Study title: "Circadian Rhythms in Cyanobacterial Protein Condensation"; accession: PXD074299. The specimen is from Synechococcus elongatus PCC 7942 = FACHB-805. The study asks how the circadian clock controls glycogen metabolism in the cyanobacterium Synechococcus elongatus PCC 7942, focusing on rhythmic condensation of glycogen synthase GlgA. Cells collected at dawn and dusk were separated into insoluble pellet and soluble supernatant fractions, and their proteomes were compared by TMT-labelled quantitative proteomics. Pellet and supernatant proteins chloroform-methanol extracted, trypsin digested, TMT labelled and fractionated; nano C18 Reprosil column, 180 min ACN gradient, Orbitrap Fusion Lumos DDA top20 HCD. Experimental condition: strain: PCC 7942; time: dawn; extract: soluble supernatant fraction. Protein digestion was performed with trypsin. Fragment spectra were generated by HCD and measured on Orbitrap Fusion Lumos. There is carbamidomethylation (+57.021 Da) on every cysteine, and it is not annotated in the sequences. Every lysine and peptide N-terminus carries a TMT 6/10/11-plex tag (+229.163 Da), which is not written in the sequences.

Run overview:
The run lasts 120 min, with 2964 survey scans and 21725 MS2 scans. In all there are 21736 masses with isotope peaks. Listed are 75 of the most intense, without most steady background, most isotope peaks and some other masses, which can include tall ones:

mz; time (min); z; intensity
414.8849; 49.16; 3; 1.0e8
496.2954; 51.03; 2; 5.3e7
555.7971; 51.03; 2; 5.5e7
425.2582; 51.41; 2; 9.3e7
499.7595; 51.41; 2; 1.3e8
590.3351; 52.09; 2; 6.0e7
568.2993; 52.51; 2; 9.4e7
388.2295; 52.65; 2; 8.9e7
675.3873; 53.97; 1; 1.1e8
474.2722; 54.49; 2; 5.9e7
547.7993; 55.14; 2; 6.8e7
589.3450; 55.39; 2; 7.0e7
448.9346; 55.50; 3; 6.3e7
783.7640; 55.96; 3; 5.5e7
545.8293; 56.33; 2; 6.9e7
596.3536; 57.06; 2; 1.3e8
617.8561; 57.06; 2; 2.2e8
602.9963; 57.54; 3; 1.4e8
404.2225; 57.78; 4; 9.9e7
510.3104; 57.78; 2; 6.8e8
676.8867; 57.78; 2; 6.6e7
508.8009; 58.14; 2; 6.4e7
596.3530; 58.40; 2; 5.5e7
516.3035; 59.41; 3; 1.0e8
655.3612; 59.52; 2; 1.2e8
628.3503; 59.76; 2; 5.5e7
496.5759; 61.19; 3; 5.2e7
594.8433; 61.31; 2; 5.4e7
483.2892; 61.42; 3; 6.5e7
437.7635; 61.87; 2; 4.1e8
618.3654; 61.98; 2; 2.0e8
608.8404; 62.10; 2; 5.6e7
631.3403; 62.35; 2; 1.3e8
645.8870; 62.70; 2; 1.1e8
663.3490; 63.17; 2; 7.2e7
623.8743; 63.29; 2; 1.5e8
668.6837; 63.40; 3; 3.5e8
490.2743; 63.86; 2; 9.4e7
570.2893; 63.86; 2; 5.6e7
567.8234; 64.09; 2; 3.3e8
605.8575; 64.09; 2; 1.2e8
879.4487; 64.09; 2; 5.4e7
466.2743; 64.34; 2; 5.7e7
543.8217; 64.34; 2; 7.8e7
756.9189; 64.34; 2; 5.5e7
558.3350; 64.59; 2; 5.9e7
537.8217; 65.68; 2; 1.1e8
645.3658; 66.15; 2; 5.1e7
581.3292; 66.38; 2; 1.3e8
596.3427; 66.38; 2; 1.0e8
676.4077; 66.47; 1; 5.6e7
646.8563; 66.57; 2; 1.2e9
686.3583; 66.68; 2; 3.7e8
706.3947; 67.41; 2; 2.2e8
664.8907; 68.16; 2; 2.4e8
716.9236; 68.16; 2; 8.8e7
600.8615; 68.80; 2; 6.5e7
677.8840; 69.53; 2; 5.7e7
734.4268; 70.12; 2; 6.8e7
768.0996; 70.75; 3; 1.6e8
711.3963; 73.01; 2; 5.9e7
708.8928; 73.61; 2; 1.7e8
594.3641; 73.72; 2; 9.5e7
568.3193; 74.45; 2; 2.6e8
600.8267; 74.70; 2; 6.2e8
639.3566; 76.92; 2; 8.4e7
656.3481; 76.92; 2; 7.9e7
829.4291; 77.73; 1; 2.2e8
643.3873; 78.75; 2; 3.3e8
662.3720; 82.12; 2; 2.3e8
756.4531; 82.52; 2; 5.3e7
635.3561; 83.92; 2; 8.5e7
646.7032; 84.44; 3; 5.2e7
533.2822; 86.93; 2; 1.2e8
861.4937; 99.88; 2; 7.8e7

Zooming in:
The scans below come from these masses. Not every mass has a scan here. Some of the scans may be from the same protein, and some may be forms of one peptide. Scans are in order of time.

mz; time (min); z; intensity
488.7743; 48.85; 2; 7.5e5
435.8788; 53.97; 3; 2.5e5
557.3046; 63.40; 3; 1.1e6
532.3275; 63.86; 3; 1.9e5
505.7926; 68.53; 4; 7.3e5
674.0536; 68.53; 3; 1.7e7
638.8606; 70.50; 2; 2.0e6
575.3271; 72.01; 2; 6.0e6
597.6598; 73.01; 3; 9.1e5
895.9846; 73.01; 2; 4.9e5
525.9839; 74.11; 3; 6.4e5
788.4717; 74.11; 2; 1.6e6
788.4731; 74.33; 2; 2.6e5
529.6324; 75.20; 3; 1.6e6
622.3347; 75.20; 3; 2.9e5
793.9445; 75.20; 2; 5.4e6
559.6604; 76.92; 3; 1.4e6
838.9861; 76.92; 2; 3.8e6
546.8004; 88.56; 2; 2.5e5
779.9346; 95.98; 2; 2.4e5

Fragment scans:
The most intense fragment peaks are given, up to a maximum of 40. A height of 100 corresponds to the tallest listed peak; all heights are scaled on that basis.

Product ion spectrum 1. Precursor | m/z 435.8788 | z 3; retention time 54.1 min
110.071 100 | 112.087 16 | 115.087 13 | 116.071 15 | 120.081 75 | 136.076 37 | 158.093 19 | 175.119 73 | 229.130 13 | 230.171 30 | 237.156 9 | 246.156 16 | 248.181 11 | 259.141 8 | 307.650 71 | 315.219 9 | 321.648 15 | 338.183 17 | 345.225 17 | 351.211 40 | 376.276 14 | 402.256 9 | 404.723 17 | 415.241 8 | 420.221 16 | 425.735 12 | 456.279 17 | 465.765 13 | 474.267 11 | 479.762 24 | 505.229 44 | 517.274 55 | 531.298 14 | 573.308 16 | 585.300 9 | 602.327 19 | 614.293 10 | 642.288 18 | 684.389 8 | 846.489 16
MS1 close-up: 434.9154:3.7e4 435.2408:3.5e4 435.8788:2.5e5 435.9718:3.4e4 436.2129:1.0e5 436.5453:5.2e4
Annotated peaks: 175.12 [y1 +R] | 246.16 [y2 +A] | 420.22 [y4 +SS] | 517.27 [y5 +P] | 259.14 [y5(2+)] | 505.23 [b2 +CD] | 642.29 [b3 +H] | 321.65 [b3(2+)] | 158.09 [y1-NH3] | 229.13 [y2-NH3] | 614.29 [a3] | 110.07 [imm H] | 112.09 [imm R-NH3] | 120.08 [imm F] | 230.17 [intact tag]
Hits:
* CDHFPSSAR (probable)
Protein: Adenylosuccinate synthetase (purA, Q31KI0)

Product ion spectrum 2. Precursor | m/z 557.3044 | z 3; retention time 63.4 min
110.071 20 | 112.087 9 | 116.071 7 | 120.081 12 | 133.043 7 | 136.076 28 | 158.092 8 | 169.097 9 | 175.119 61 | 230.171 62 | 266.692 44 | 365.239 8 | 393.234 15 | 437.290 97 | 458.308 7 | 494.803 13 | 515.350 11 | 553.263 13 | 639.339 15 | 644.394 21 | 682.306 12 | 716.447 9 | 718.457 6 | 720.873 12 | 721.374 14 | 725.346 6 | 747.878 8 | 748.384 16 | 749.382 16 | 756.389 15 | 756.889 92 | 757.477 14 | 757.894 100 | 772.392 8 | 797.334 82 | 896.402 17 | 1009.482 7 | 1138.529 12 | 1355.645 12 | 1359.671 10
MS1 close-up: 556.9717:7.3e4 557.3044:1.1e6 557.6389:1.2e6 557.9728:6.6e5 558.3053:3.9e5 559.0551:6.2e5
Annotated peaks: 175.12 [y1 +R] | 266.69 [y2(2+) +K] | 437.29 [y5(2+) +VLE] | 494.80 [y6(2+) +D] | 639.34 [y8(2+) +CE] | 393.23 [b1 +Y] | 553.26 [b2 +C] | 682.31 [b3 +E] | 797.33 [b4 +D] | 896.40 [b5 +V] | 1009.48 [b6 +L] | 1138.53 [b7 +E] | 158.09 [y1-NH3] | 515.35 [y2-NH3] | 644.39 [y3-NH3] | 757.48 [y4-NH3] | 365.24 [a1] | 112.09 [imm R-NH3] | 133.04 [imm C(cam)] | 136.08 [imm Y] | 230.17 [intact tag]
Hits:
* YCEDVLEKR (confident)
Protein: YCII-related domain-containing protein (Synpcc7942_0544, Q31QU3)

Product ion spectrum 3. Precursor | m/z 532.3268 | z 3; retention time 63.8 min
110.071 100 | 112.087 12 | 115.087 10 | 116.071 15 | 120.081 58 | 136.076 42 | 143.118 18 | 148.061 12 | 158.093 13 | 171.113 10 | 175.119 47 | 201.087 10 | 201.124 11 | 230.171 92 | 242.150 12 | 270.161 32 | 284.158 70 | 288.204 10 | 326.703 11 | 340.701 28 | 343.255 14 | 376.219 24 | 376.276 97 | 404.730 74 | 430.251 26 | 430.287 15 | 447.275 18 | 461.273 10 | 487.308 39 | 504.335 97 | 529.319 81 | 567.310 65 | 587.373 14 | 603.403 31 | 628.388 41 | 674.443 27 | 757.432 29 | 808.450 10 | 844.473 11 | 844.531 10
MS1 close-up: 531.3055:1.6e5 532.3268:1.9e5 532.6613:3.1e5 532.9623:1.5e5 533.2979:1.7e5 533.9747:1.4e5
Annotated peaks: 376.28 [y1 +K] | 504.34 [y2 +Q] | 603.40 [y3 +V] | 674.44 [y4 +A] | 430.25 [b2 +EA] | 567.31 [b3 +H] | 284.16 [b3(2+)] | 340.70 [b4(2+) +L] | 376.22 [b5(2+) +A] | 808.45 [b6 +G] | 404.73 [b6(2+)] | 461.27 [b7(2+) +L] | 487.31 [y2-NH3] | 143.12 [int GL-CO] | 171.11 [int GL] | 242.15 [int LAG] | 110.07 [imm H] | 230.17 [intact tag]
Hits:
* EAHLAGLAVQK (confident)
Protein: YCII-related domain-containing protein (Synpcc7942_0544, Q31QU3)

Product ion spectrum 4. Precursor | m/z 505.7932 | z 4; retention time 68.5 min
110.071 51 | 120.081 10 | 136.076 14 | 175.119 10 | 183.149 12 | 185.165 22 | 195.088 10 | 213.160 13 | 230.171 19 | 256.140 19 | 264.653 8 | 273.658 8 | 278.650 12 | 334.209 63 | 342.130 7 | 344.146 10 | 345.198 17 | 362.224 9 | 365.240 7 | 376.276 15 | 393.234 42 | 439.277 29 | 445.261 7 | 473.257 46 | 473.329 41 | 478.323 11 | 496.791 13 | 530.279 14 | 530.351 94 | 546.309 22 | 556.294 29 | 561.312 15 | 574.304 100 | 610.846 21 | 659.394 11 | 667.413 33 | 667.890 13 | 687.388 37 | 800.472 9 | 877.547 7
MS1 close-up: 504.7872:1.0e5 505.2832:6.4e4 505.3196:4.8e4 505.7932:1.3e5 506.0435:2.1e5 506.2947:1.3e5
Annotated peaks: 376.28 [y1 +K] | 473.33 [y2 +P] | 530.35 [y3 +G] | 667.41 [y4 +H] | 334.21 [y4(2+)] | 877.55 [y6 +PI] | 439.28 [y6(2+)] | 496.79 [y7(2+) +D] | 561.31 [y8(2+) +E] | 610.85 [y9(2+) +V] | 445.26 [y10(3+) +I] | 345.20 [b1 +D] | 473.26 [b2 +Q] | 574.30 [b3 +T] | 687.39 [b4 +I] | 800.47 [b5 +I] | 556.29 [b3-H2O] | 546.31 [a3] | 659.39 [a4] | 185.17 [int IV-CO] | 195.09 [int HG] | 213.16 [int IV] | 342.13 [int EDP] | 344.15 [int VED] | 110.07 [imm H] | 230.17 [intact tag]
Hits:
* DQTIIVEDPIHGPK (confident)
Protein: Adenylosuccinate synthetase (purA, Q31KI0)

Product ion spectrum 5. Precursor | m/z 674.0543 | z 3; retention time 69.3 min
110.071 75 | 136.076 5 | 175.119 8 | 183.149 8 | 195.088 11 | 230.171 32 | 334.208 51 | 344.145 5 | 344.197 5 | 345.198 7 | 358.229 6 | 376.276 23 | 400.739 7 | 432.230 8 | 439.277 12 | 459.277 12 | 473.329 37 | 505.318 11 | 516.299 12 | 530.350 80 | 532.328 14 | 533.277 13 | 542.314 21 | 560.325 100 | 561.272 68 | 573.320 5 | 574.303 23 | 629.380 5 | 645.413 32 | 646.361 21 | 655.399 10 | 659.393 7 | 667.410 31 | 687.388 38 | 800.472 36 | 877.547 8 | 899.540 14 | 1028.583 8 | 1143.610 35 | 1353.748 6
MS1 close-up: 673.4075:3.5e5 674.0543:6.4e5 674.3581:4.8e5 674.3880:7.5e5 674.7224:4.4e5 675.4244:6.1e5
The same neutral mass as scan 4, in a different charge state. Recurring here: that scan's b5, y1, y2, y3, y4, y4(2+), y6 and y6(2+).
Annotated peaks: 376.28 [y1 +K] | 473.33 [y2 +P] | 530.35 [y3 +G] | 667.41 [y4 +H] | 334.21 [y4(2+)] | 877.55 [y6 +PI] | 439.28 [y6(2+)] | 345.20 [b1 +D] | 574.30 [b3 +QT] | 687.39 [b4 +I] | 800.47 [b5 +I] | 899.54 [b6 +V] | 1028.58 [b7 +E] | 1143.61 [b8 +D] | 1353.75 [b10 +PI] | 659.39 [a4] | 195.09 [int HG] | 344.15 [int VED] | 110.07 [imm H] | 230.17 [intact tag]
Hits:
* DQTIIVEDPIHGPK (confident)
Protein: Adenylosuccinate synthetase (purA, Q31KI0)

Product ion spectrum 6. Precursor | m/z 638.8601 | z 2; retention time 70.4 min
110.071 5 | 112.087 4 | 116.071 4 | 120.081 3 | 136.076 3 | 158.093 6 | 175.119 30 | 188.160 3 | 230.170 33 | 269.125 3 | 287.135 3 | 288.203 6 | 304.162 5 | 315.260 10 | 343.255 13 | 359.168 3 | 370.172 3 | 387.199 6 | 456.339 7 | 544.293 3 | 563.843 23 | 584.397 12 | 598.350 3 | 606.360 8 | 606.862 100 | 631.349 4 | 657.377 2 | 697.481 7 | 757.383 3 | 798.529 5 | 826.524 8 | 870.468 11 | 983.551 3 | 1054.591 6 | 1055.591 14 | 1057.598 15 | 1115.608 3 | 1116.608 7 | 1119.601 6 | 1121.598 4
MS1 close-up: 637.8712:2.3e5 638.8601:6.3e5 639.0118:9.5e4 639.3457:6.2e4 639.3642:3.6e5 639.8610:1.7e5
Annotated peaks: 175.12 [y1 +R] | 304.16 [y2 +E] | 343.26 [b1 +I] | 456.34 [b2 +L] | 584.40 [b3 +Q] | 697.48 [b4 +L] | 826.52 [b5 +E] | 158.09 [y1-NH3] | 287.14 [y2-NH3] | 387.20 [y3-CH4SO] | 757.38 [y6-CH4SO] | 870.47 [y7-CH4SO] | 315.26 [a1] | 798.53 [a5] | 606.86 [precursor-CH4SO(2+)] | 112.09 [imm R-NH3] | 230.17 [intact tag]
Hits:
* ILQLEM(+15.99)ER (confident)
Protein: Chaperone protein ClpB 1 (clpB1, P53533)

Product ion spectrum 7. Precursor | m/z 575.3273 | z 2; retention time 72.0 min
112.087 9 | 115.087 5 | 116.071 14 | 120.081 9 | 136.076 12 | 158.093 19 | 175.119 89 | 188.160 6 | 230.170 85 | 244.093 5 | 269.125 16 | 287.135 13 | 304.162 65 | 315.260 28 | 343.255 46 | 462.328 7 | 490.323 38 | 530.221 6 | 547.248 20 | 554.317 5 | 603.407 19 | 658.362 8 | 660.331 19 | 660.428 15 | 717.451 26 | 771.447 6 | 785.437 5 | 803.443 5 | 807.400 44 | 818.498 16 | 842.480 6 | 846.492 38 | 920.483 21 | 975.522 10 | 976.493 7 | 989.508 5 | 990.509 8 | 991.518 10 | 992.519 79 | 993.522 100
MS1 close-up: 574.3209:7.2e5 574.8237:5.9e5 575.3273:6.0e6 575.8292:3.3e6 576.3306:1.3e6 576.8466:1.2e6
Annotated peaks: 175.12 [y1 +R] | 304.16 [y2 +E] | 547.25 [y5 +GGE] | 660.33 [y6 +L] | 807.40 [y7 +F] | 343.26 [b1 +L] | 490.32 [b2 +F] | 603.41 [b3 +L] | 660.43 [b4 +G] | 717.45 [b5 +G] | 846.49 [b6 +E] | 158.09 [y1-NH3] | 287.14 [y2-NH3] | 530.22 [y5-NH3] | 315.26 [a1] | 462.33 [a2] | 818.50 [a6] | 244.09 [int GGE] | 112.09 [imm R-NH3] | 120.08 [imm F] | 230.17 [intact tag]
Hits:
* LFLGGEER (confident)
Protein: Carboxysome shell protein CcmP (ccmP, Q31QW7)
Probable second peptide in the scan: DLEALAMR/2 at m/z 574.32, with 658.36 [b4] | 771.45 [b5] | 803.44 [y7] | 842.48 [b6]

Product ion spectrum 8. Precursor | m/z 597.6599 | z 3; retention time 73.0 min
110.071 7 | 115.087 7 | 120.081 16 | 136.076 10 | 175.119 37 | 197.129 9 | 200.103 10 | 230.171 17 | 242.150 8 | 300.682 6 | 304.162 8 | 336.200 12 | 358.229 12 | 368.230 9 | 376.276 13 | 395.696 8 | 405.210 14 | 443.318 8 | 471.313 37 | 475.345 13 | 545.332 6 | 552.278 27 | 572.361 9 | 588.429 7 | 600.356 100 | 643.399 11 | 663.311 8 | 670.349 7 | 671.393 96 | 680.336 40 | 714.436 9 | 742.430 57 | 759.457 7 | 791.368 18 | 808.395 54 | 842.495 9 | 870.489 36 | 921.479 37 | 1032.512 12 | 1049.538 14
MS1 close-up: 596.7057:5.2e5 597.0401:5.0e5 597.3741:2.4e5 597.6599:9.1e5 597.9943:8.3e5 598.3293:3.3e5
Annotated peaks: 175.12 [y1 +R] | 304.16 [y2 +E] | 405.21 [y3 +T] | 552.28 [y4 +F] | 680.34 [y5 +Q] | 808.40 [y6 +Q] | 921.48 [y7 +L] | 1049.54 [y8 +Q] | 358.23 [b2 +AG] | 471.31 [b3 +L] | 600.36 [b4 +E] | 671.39 [b5 +A] | 742.43 [b6 +A] | 870.49 [b7 +Q] | 663.31 [y5-NH3] | 791.37 [y6-NH3] | 395.70 [y6-H2O(2+)] | 1032.51 [y8-NH3] | 443.32 [a3] | 572.36 [a4] | 643.40 [a5] | 714.44 [a6] | 842.50 [a7] | 200.10 [int AQ] | 242.15 [int QL] | 120.08 [imm F] | 230.17 [intact tag]
Hits:
* AGLEAAQLQQFTER (confident)
Protein: Chaperone protein ClpB 1 (clpB1, P53533)

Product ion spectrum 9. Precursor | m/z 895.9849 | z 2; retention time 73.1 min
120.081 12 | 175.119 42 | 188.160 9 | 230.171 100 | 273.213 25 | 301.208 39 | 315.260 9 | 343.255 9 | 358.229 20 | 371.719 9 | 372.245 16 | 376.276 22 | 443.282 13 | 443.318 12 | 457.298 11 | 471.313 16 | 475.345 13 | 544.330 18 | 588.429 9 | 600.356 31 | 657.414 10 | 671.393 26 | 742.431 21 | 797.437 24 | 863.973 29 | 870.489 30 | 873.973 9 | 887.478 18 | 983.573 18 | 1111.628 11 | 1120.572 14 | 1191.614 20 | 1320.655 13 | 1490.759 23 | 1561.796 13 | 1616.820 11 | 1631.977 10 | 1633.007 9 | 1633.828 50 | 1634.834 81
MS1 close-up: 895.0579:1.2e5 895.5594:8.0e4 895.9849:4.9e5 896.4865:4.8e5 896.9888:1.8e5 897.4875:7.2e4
Same neutral mass as scan 8, in a different charge state and at about the same time. Shared peaks include that scan's b2, b3, b4, b5, b6, b7 and y1.
Annotated peaks: 175.12 [y1 +R] | 1120.57 [y9] | 1191.61 [y10 +A] | 1320.66 [y11 +E] | 1490.76 [y13 +GL] | 301.21 [b1 +A] | 358.23 [b2 +G] | 471.31 [b3 +L] | 600.36 [b4 +E] | 671.39 [b5 +A] | 742.43 [b6 +A] | 870.49 [b7 +Q] | 983.57 [b8 +L] | 1111.63 [b9 +Q] | 273.21 [a1] | 443.32 [a3] | 887.48 [precursor-NH3(2+)] | 120.08 [imm F] | 230.17 [intact tag]
Hits:
* AGLEAAQLQQFTER (confident)
Protein: Chaperone protein ClpB 1 (clpB1, P53533)

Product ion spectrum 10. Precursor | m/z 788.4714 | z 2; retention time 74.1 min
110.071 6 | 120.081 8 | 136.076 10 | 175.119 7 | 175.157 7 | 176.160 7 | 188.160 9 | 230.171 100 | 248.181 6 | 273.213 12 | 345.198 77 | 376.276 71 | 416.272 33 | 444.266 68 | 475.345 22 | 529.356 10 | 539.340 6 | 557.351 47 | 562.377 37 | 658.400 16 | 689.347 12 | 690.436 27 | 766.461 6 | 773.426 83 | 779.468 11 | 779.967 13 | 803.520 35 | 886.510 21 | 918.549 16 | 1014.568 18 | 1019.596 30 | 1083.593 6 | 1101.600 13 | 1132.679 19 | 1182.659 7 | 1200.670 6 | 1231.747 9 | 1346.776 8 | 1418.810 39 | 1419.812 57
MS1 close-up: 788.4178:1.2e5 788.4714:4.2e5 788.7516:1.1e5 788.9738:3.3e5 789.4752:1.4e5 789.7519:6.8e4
Annotated peaks: 376.28 [y1 +K] | 475.35 [y2 +V] | 562.38 [y3 +S] | 690.44 [y4 +Q] | 803.52 [y5 +I] | 918.55 [y6 +D] | 1019.60 [y7 +T] | 1132.68 [y8 +I] | 1231.75 [y9 +V] | 345.20 [b1 +D] | 444.27 [b2 +V] | 557.35 [b3 +I] | 658.40 [b4 +T] | 773.43 [b5 +D] | 886.51 [b6 +I] | 1014.57 [b7 +Q] | 1101.60 [b8 +S] | 1200.67 [b9 +V] | 539.34 [b3-H2O] | 1083.59 [b8-H2O] | 1182.66 [b9-H2O] | 416.27 [a2] | 529.36 [a3] | 779.47 [precursor-H2O(2+)] | 779.97 [precursor-NH3(2+)] | 230.17 [intact tag]
Hits:
* DVITDIQSVK (confident)
Protein: Chaperone protein ClpB 1 (clpB1, P53533)

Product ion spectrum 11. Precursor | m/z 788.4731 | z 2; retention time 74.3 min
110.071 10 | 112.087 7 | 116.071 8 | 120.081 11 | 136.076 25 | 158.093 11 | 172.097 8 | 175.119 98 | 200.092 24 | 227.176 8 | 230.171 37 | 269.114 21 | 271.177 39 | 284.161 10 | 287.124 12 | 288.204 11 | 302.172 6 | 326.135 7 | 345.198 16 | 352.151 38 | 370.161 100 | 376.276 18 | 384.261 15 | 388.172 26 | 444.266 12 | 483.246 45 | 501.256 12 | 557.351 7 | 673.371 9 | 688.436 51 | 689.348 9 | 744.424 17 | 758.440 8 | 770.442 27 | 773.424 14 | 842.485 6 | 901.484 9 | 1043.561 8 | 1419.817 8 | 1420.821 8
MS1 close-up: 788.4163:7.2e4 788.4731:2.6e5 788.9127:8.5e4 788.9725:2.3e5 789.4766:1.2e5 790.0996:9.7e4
Same precursor as scan 10 and at about the same time. The peaks in common include scan 10's b1, b2, b3, b5 and y1.
Annotated peaks: 376.28 [y1 +K] | 345.20 [b1 +D] | 444.27 [b2 +V] | 557.35 [b3 +I] | 773.42 [b5 +TD] | 230.17 [intact tag]
Hits:
* DVITDIQSVK (probable)
Protein: Chaperone protein ClpB 1 (clpB1, P53533)

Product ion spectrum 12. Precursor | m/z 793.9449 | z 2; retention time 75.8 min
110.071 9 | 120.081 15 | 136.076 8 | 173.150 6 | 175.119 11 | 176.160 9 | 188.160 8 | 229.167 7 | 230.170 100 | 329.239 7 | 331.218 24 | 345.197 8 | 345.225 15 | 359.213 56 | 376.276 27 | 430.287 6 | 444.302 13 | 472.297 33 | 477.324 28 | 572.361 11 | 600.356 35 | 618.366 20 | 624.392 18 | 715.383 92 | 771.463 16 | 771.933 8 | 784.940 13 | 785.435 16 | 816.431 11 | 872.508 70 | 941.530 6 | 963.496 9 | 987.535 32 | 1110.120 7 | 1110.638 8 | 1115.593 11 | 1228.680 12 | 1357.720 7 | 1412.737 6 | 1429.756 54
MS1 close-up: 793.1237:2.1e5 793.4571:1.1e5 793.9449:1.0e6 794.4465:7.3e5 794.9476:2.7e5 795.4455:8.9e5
Annotated peaks: 376.28 [y1 +K] | 477.32 [y2 +T] | 624.39 [y3 +F] | 771.46 [y4 +F] | 872.51 [y5 +T] | 987.54 [y6 +N(+0.98)] | 1115.59 [y7 +Q] | 1228.68 [y8 +L] | 359.21 [b1 +E] | 472.30 [b2 +L] | 600.36 [b3 +Q] | 715.38 [b4 +N(+0.98)] | 816.43 [b5 +T] | 963.50 [b6 +F] | 331.22 [a1] | 444.30 [a2] | 572.36 [a3] | 784.94 [precursor-H2O(2+)] | 785.44 [precursor-NH3(2+)] | 120.08 [imm F] | 230.17 [intact tag]
Hits:
* ELQN(+0.98)TFFTK (confident)
Protein: Phycobilisome 7.8 kDa linker polypeptide, allophycocyanin-associated, core (apcC, P06114)

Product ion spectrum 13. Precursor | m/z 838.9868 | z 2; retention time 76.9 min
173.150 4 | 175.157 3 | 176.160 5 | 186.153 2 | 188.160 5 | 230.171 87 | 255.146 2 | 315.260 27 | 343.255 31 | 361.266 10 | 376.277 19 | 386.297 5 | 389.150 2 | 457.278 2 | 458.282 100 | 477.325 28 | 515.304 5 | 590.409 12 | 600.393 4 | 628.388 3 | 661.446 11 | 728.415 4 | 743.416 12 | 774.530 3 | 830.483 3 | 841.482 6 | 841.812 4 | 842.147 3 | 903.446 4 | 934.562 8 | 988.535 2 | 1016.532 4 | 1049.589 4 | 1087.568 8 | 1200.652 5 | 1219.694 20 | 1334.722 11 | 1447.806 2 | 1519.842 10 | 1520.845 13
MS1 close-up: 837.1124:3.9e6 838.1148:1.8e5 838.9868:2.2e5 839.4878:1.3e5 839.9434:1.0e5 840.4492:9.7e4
Annotated peaks: 376.28 [y1 +K] | 477.33 [y2 +T] | 590.41 [y3 +I] | 661.45 [y4 +A] | 774.53 [y5 +L] | 934.56 [y6 +C] | 1049.59 [y7 +D] | 1219.69 [y9 +GI] | 1334.72 [y10 +N(+0.98)] | 343.26 [b1 +I] | 458.28 [b2 +N(+0.98)] | 515.30 [b3 +G] | 628.39 [b4 +I] | 743.42 [b5 +D] | 903.45 [b6 +C] | 1016.53 [b7 +L] | 1087.57 [b8 +A] | 1200.65 [b9 +I] | 315.26 [a1] | 600.39 [a4] | 988.54 [a7] | 830.48 [precursor-NH3(2+)] | 389.15 [int IDC] | 230.17 [intact tag]
Hits:
* IN(+0.98)GIDCLAITK (confident)
Protein: Adenylosuccinate synthetase (purA, Q31KI0)

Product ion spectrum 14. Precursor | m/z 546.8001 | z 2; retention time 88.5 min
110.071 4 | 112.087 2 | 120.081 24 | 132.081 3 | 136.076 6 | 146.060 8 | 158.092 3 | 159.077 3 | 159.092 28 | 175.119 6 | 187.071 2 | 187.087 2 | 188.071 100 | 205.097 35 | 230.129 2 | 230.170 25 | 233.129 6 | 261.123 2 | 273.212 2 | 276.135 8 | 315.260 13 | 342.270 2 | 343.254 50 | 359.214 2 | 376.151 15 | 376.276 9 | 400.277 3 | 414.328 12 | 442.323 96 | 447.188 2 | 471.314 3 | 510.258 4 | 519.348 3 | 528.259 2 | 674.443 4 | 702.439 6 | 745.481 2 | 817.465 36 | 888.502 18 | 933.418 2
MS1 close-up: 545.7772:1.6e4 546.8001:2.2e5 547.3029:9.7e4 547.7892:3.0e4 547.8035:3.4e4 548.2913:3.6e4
Annotated peaks: 205.10 [y1 +W] | 276.14 [y2 +A] | 343.25 [b1 +L] | 442.32 [b2 +V] | 702.44 [b4 +PY] | 817.47 [b5 +D] | 888.50 [b6 +A] | 187.09 [y1-H2O] | 315.26 [a1] | 414.33 [a2] | 674.44 [a4] | 159.08 [int DA-CO] | 187.07 [int DA] | 233.13 [int PY-CO] | 261.12 [int PY] | 376.15 [int PYD] | 447.19 [int PYDA] | 136.08 [imm Y] | 159.09 [imm W] | 230.17 [intact tag]
Hits:
* LVPYDAW (confident)
Protein: Phycobilisome 7.8 kDa linker polypeptide, allophycocyanin-associated, core (apcC, P06114)

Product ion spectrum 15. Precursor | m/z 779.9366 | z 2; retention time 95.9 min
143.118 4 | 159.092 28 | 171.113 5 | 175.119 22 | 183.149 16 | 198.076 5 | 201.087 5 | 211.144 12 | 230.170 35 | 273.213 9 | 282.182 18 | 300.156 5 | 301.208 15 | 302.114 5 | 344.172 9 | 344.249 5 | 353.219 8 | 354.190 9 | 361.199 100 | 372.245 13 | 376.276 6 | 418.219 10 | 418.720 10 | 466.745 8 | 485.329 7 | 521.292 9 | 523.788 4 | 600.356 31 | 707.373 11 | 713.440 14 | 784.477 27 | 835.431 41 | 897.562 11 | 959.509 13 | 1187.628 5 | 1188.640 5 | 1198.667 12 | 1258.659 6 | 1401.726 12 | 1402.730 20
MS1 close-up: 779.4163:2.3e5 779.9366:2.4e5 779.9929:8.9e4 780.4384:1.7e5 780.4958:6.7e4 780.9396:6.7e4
Annotated peaks: 175.12 [y1 +R] | 361.20 [y2 +W] | 959.51 [y7] | 1187.63 [y9 +LD] | 1258.66 [y10 +A] | 301.21 [b1 +A] | 372.25 [b2 +A] | 485.33 [b3 +L] | 600.36 [b4 +D] | 713.44 [b5 +L] | 784.48 [b6 +A] | 897.56 [b7 +I] | 1198.67 [b9 +WD] | 344.17 [y2-NH3] | 273.21 [a1] | 344.25 [a2] | 300.16 [int ALD] | 302.11 [int WD] | 159.09 [imm W] | 230.17 [intact tag] | 1188.64 [y9 iso1]
Hits:
* AALDLAIWDWR (confident)
Protein: Dipeptide epimerase (Synpcc7942_2373, Q31KL6)

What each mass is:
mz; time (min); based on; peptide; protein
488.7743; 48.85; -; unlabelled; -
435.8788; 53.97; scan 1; CDHFPSSAR; purA
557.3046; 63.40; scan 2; YCEDVLEKR; YCII-related domain-containing protein (Q31QU3)
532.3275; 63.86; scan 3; EAHLAGLAVQK; YCII-related domain-containing protein (Q31QU3)
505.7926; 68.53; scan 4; DQTIIVEDPIHGPK; purA
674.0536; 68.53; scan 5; DQTIIVEDPIHGPK; purA
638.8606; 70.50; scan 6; ILQLEM(+15.99)ER; clpB1
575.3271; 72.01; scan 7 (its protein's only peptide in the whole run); LFLGGEER; ccmP (rests on one peptide)
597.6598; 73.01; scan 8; AGLEAAQLQQFTER; clpB1
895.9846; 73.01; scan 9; AGLEAAQLQQFTER; clpB1
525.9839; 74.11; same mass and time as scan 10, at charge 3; DVITDIQSVK; clpB1
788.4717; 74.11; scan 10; DVITDIQSVK; clpB1
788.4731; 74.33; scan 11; DVITDIQSVK; clpB1
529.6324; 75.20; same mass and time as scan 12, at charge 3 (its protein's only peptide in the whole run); ELQN(+0.98)TFFTK; apcC (rests on one peptide)
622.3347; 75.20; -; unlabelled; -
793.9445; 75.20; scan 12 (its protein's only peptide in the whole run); ELQN(+0.98)TFFTK; apcC (rests on one peptide)
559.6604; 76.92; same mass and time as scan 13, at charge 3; IN(+0.98)GIDCLAITK; purA
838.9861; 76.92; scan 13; IN(+0.98)GIDCLAITK; purA
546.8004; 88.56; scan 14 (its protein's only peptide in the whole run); LVPYDAW; apcC (rests on one peptide)
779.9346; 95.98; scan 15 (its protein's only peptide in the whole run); AALDLAIWDWR; Dipeptide epimerase (Q31KL6) (rests on one peptide)

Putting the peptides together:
- Scans 1, 4, 5 and 13: 3 peptides of Adenylosuccinate synthetase (purA, Q31KI0). These scans cover residues 320-330, 353-361 and 418-431 of its 444 residues.
- Scans 2 and 3: 2 peptides of YCII-related domain-containing protein (Synpcc7942_0544, Q31QU3). These scans cover residues 20-28 and 33-43 of its 99 residues.
- Scans 6, 8, 9, 10 and 11: 3 peptides of Chaperone protein ClpB 1 (clpB1, P53533). These scans cover residues 55-68, 421-428 and 469-478 of its 874 residues.
- Scans 12 and 14: 2 peptides of Phycobilisome 7.8 kDa linker polypeptide, allophycocyanin-associated, core (apcC, P06114). These scans cover residues 21-36 of its 67 residues.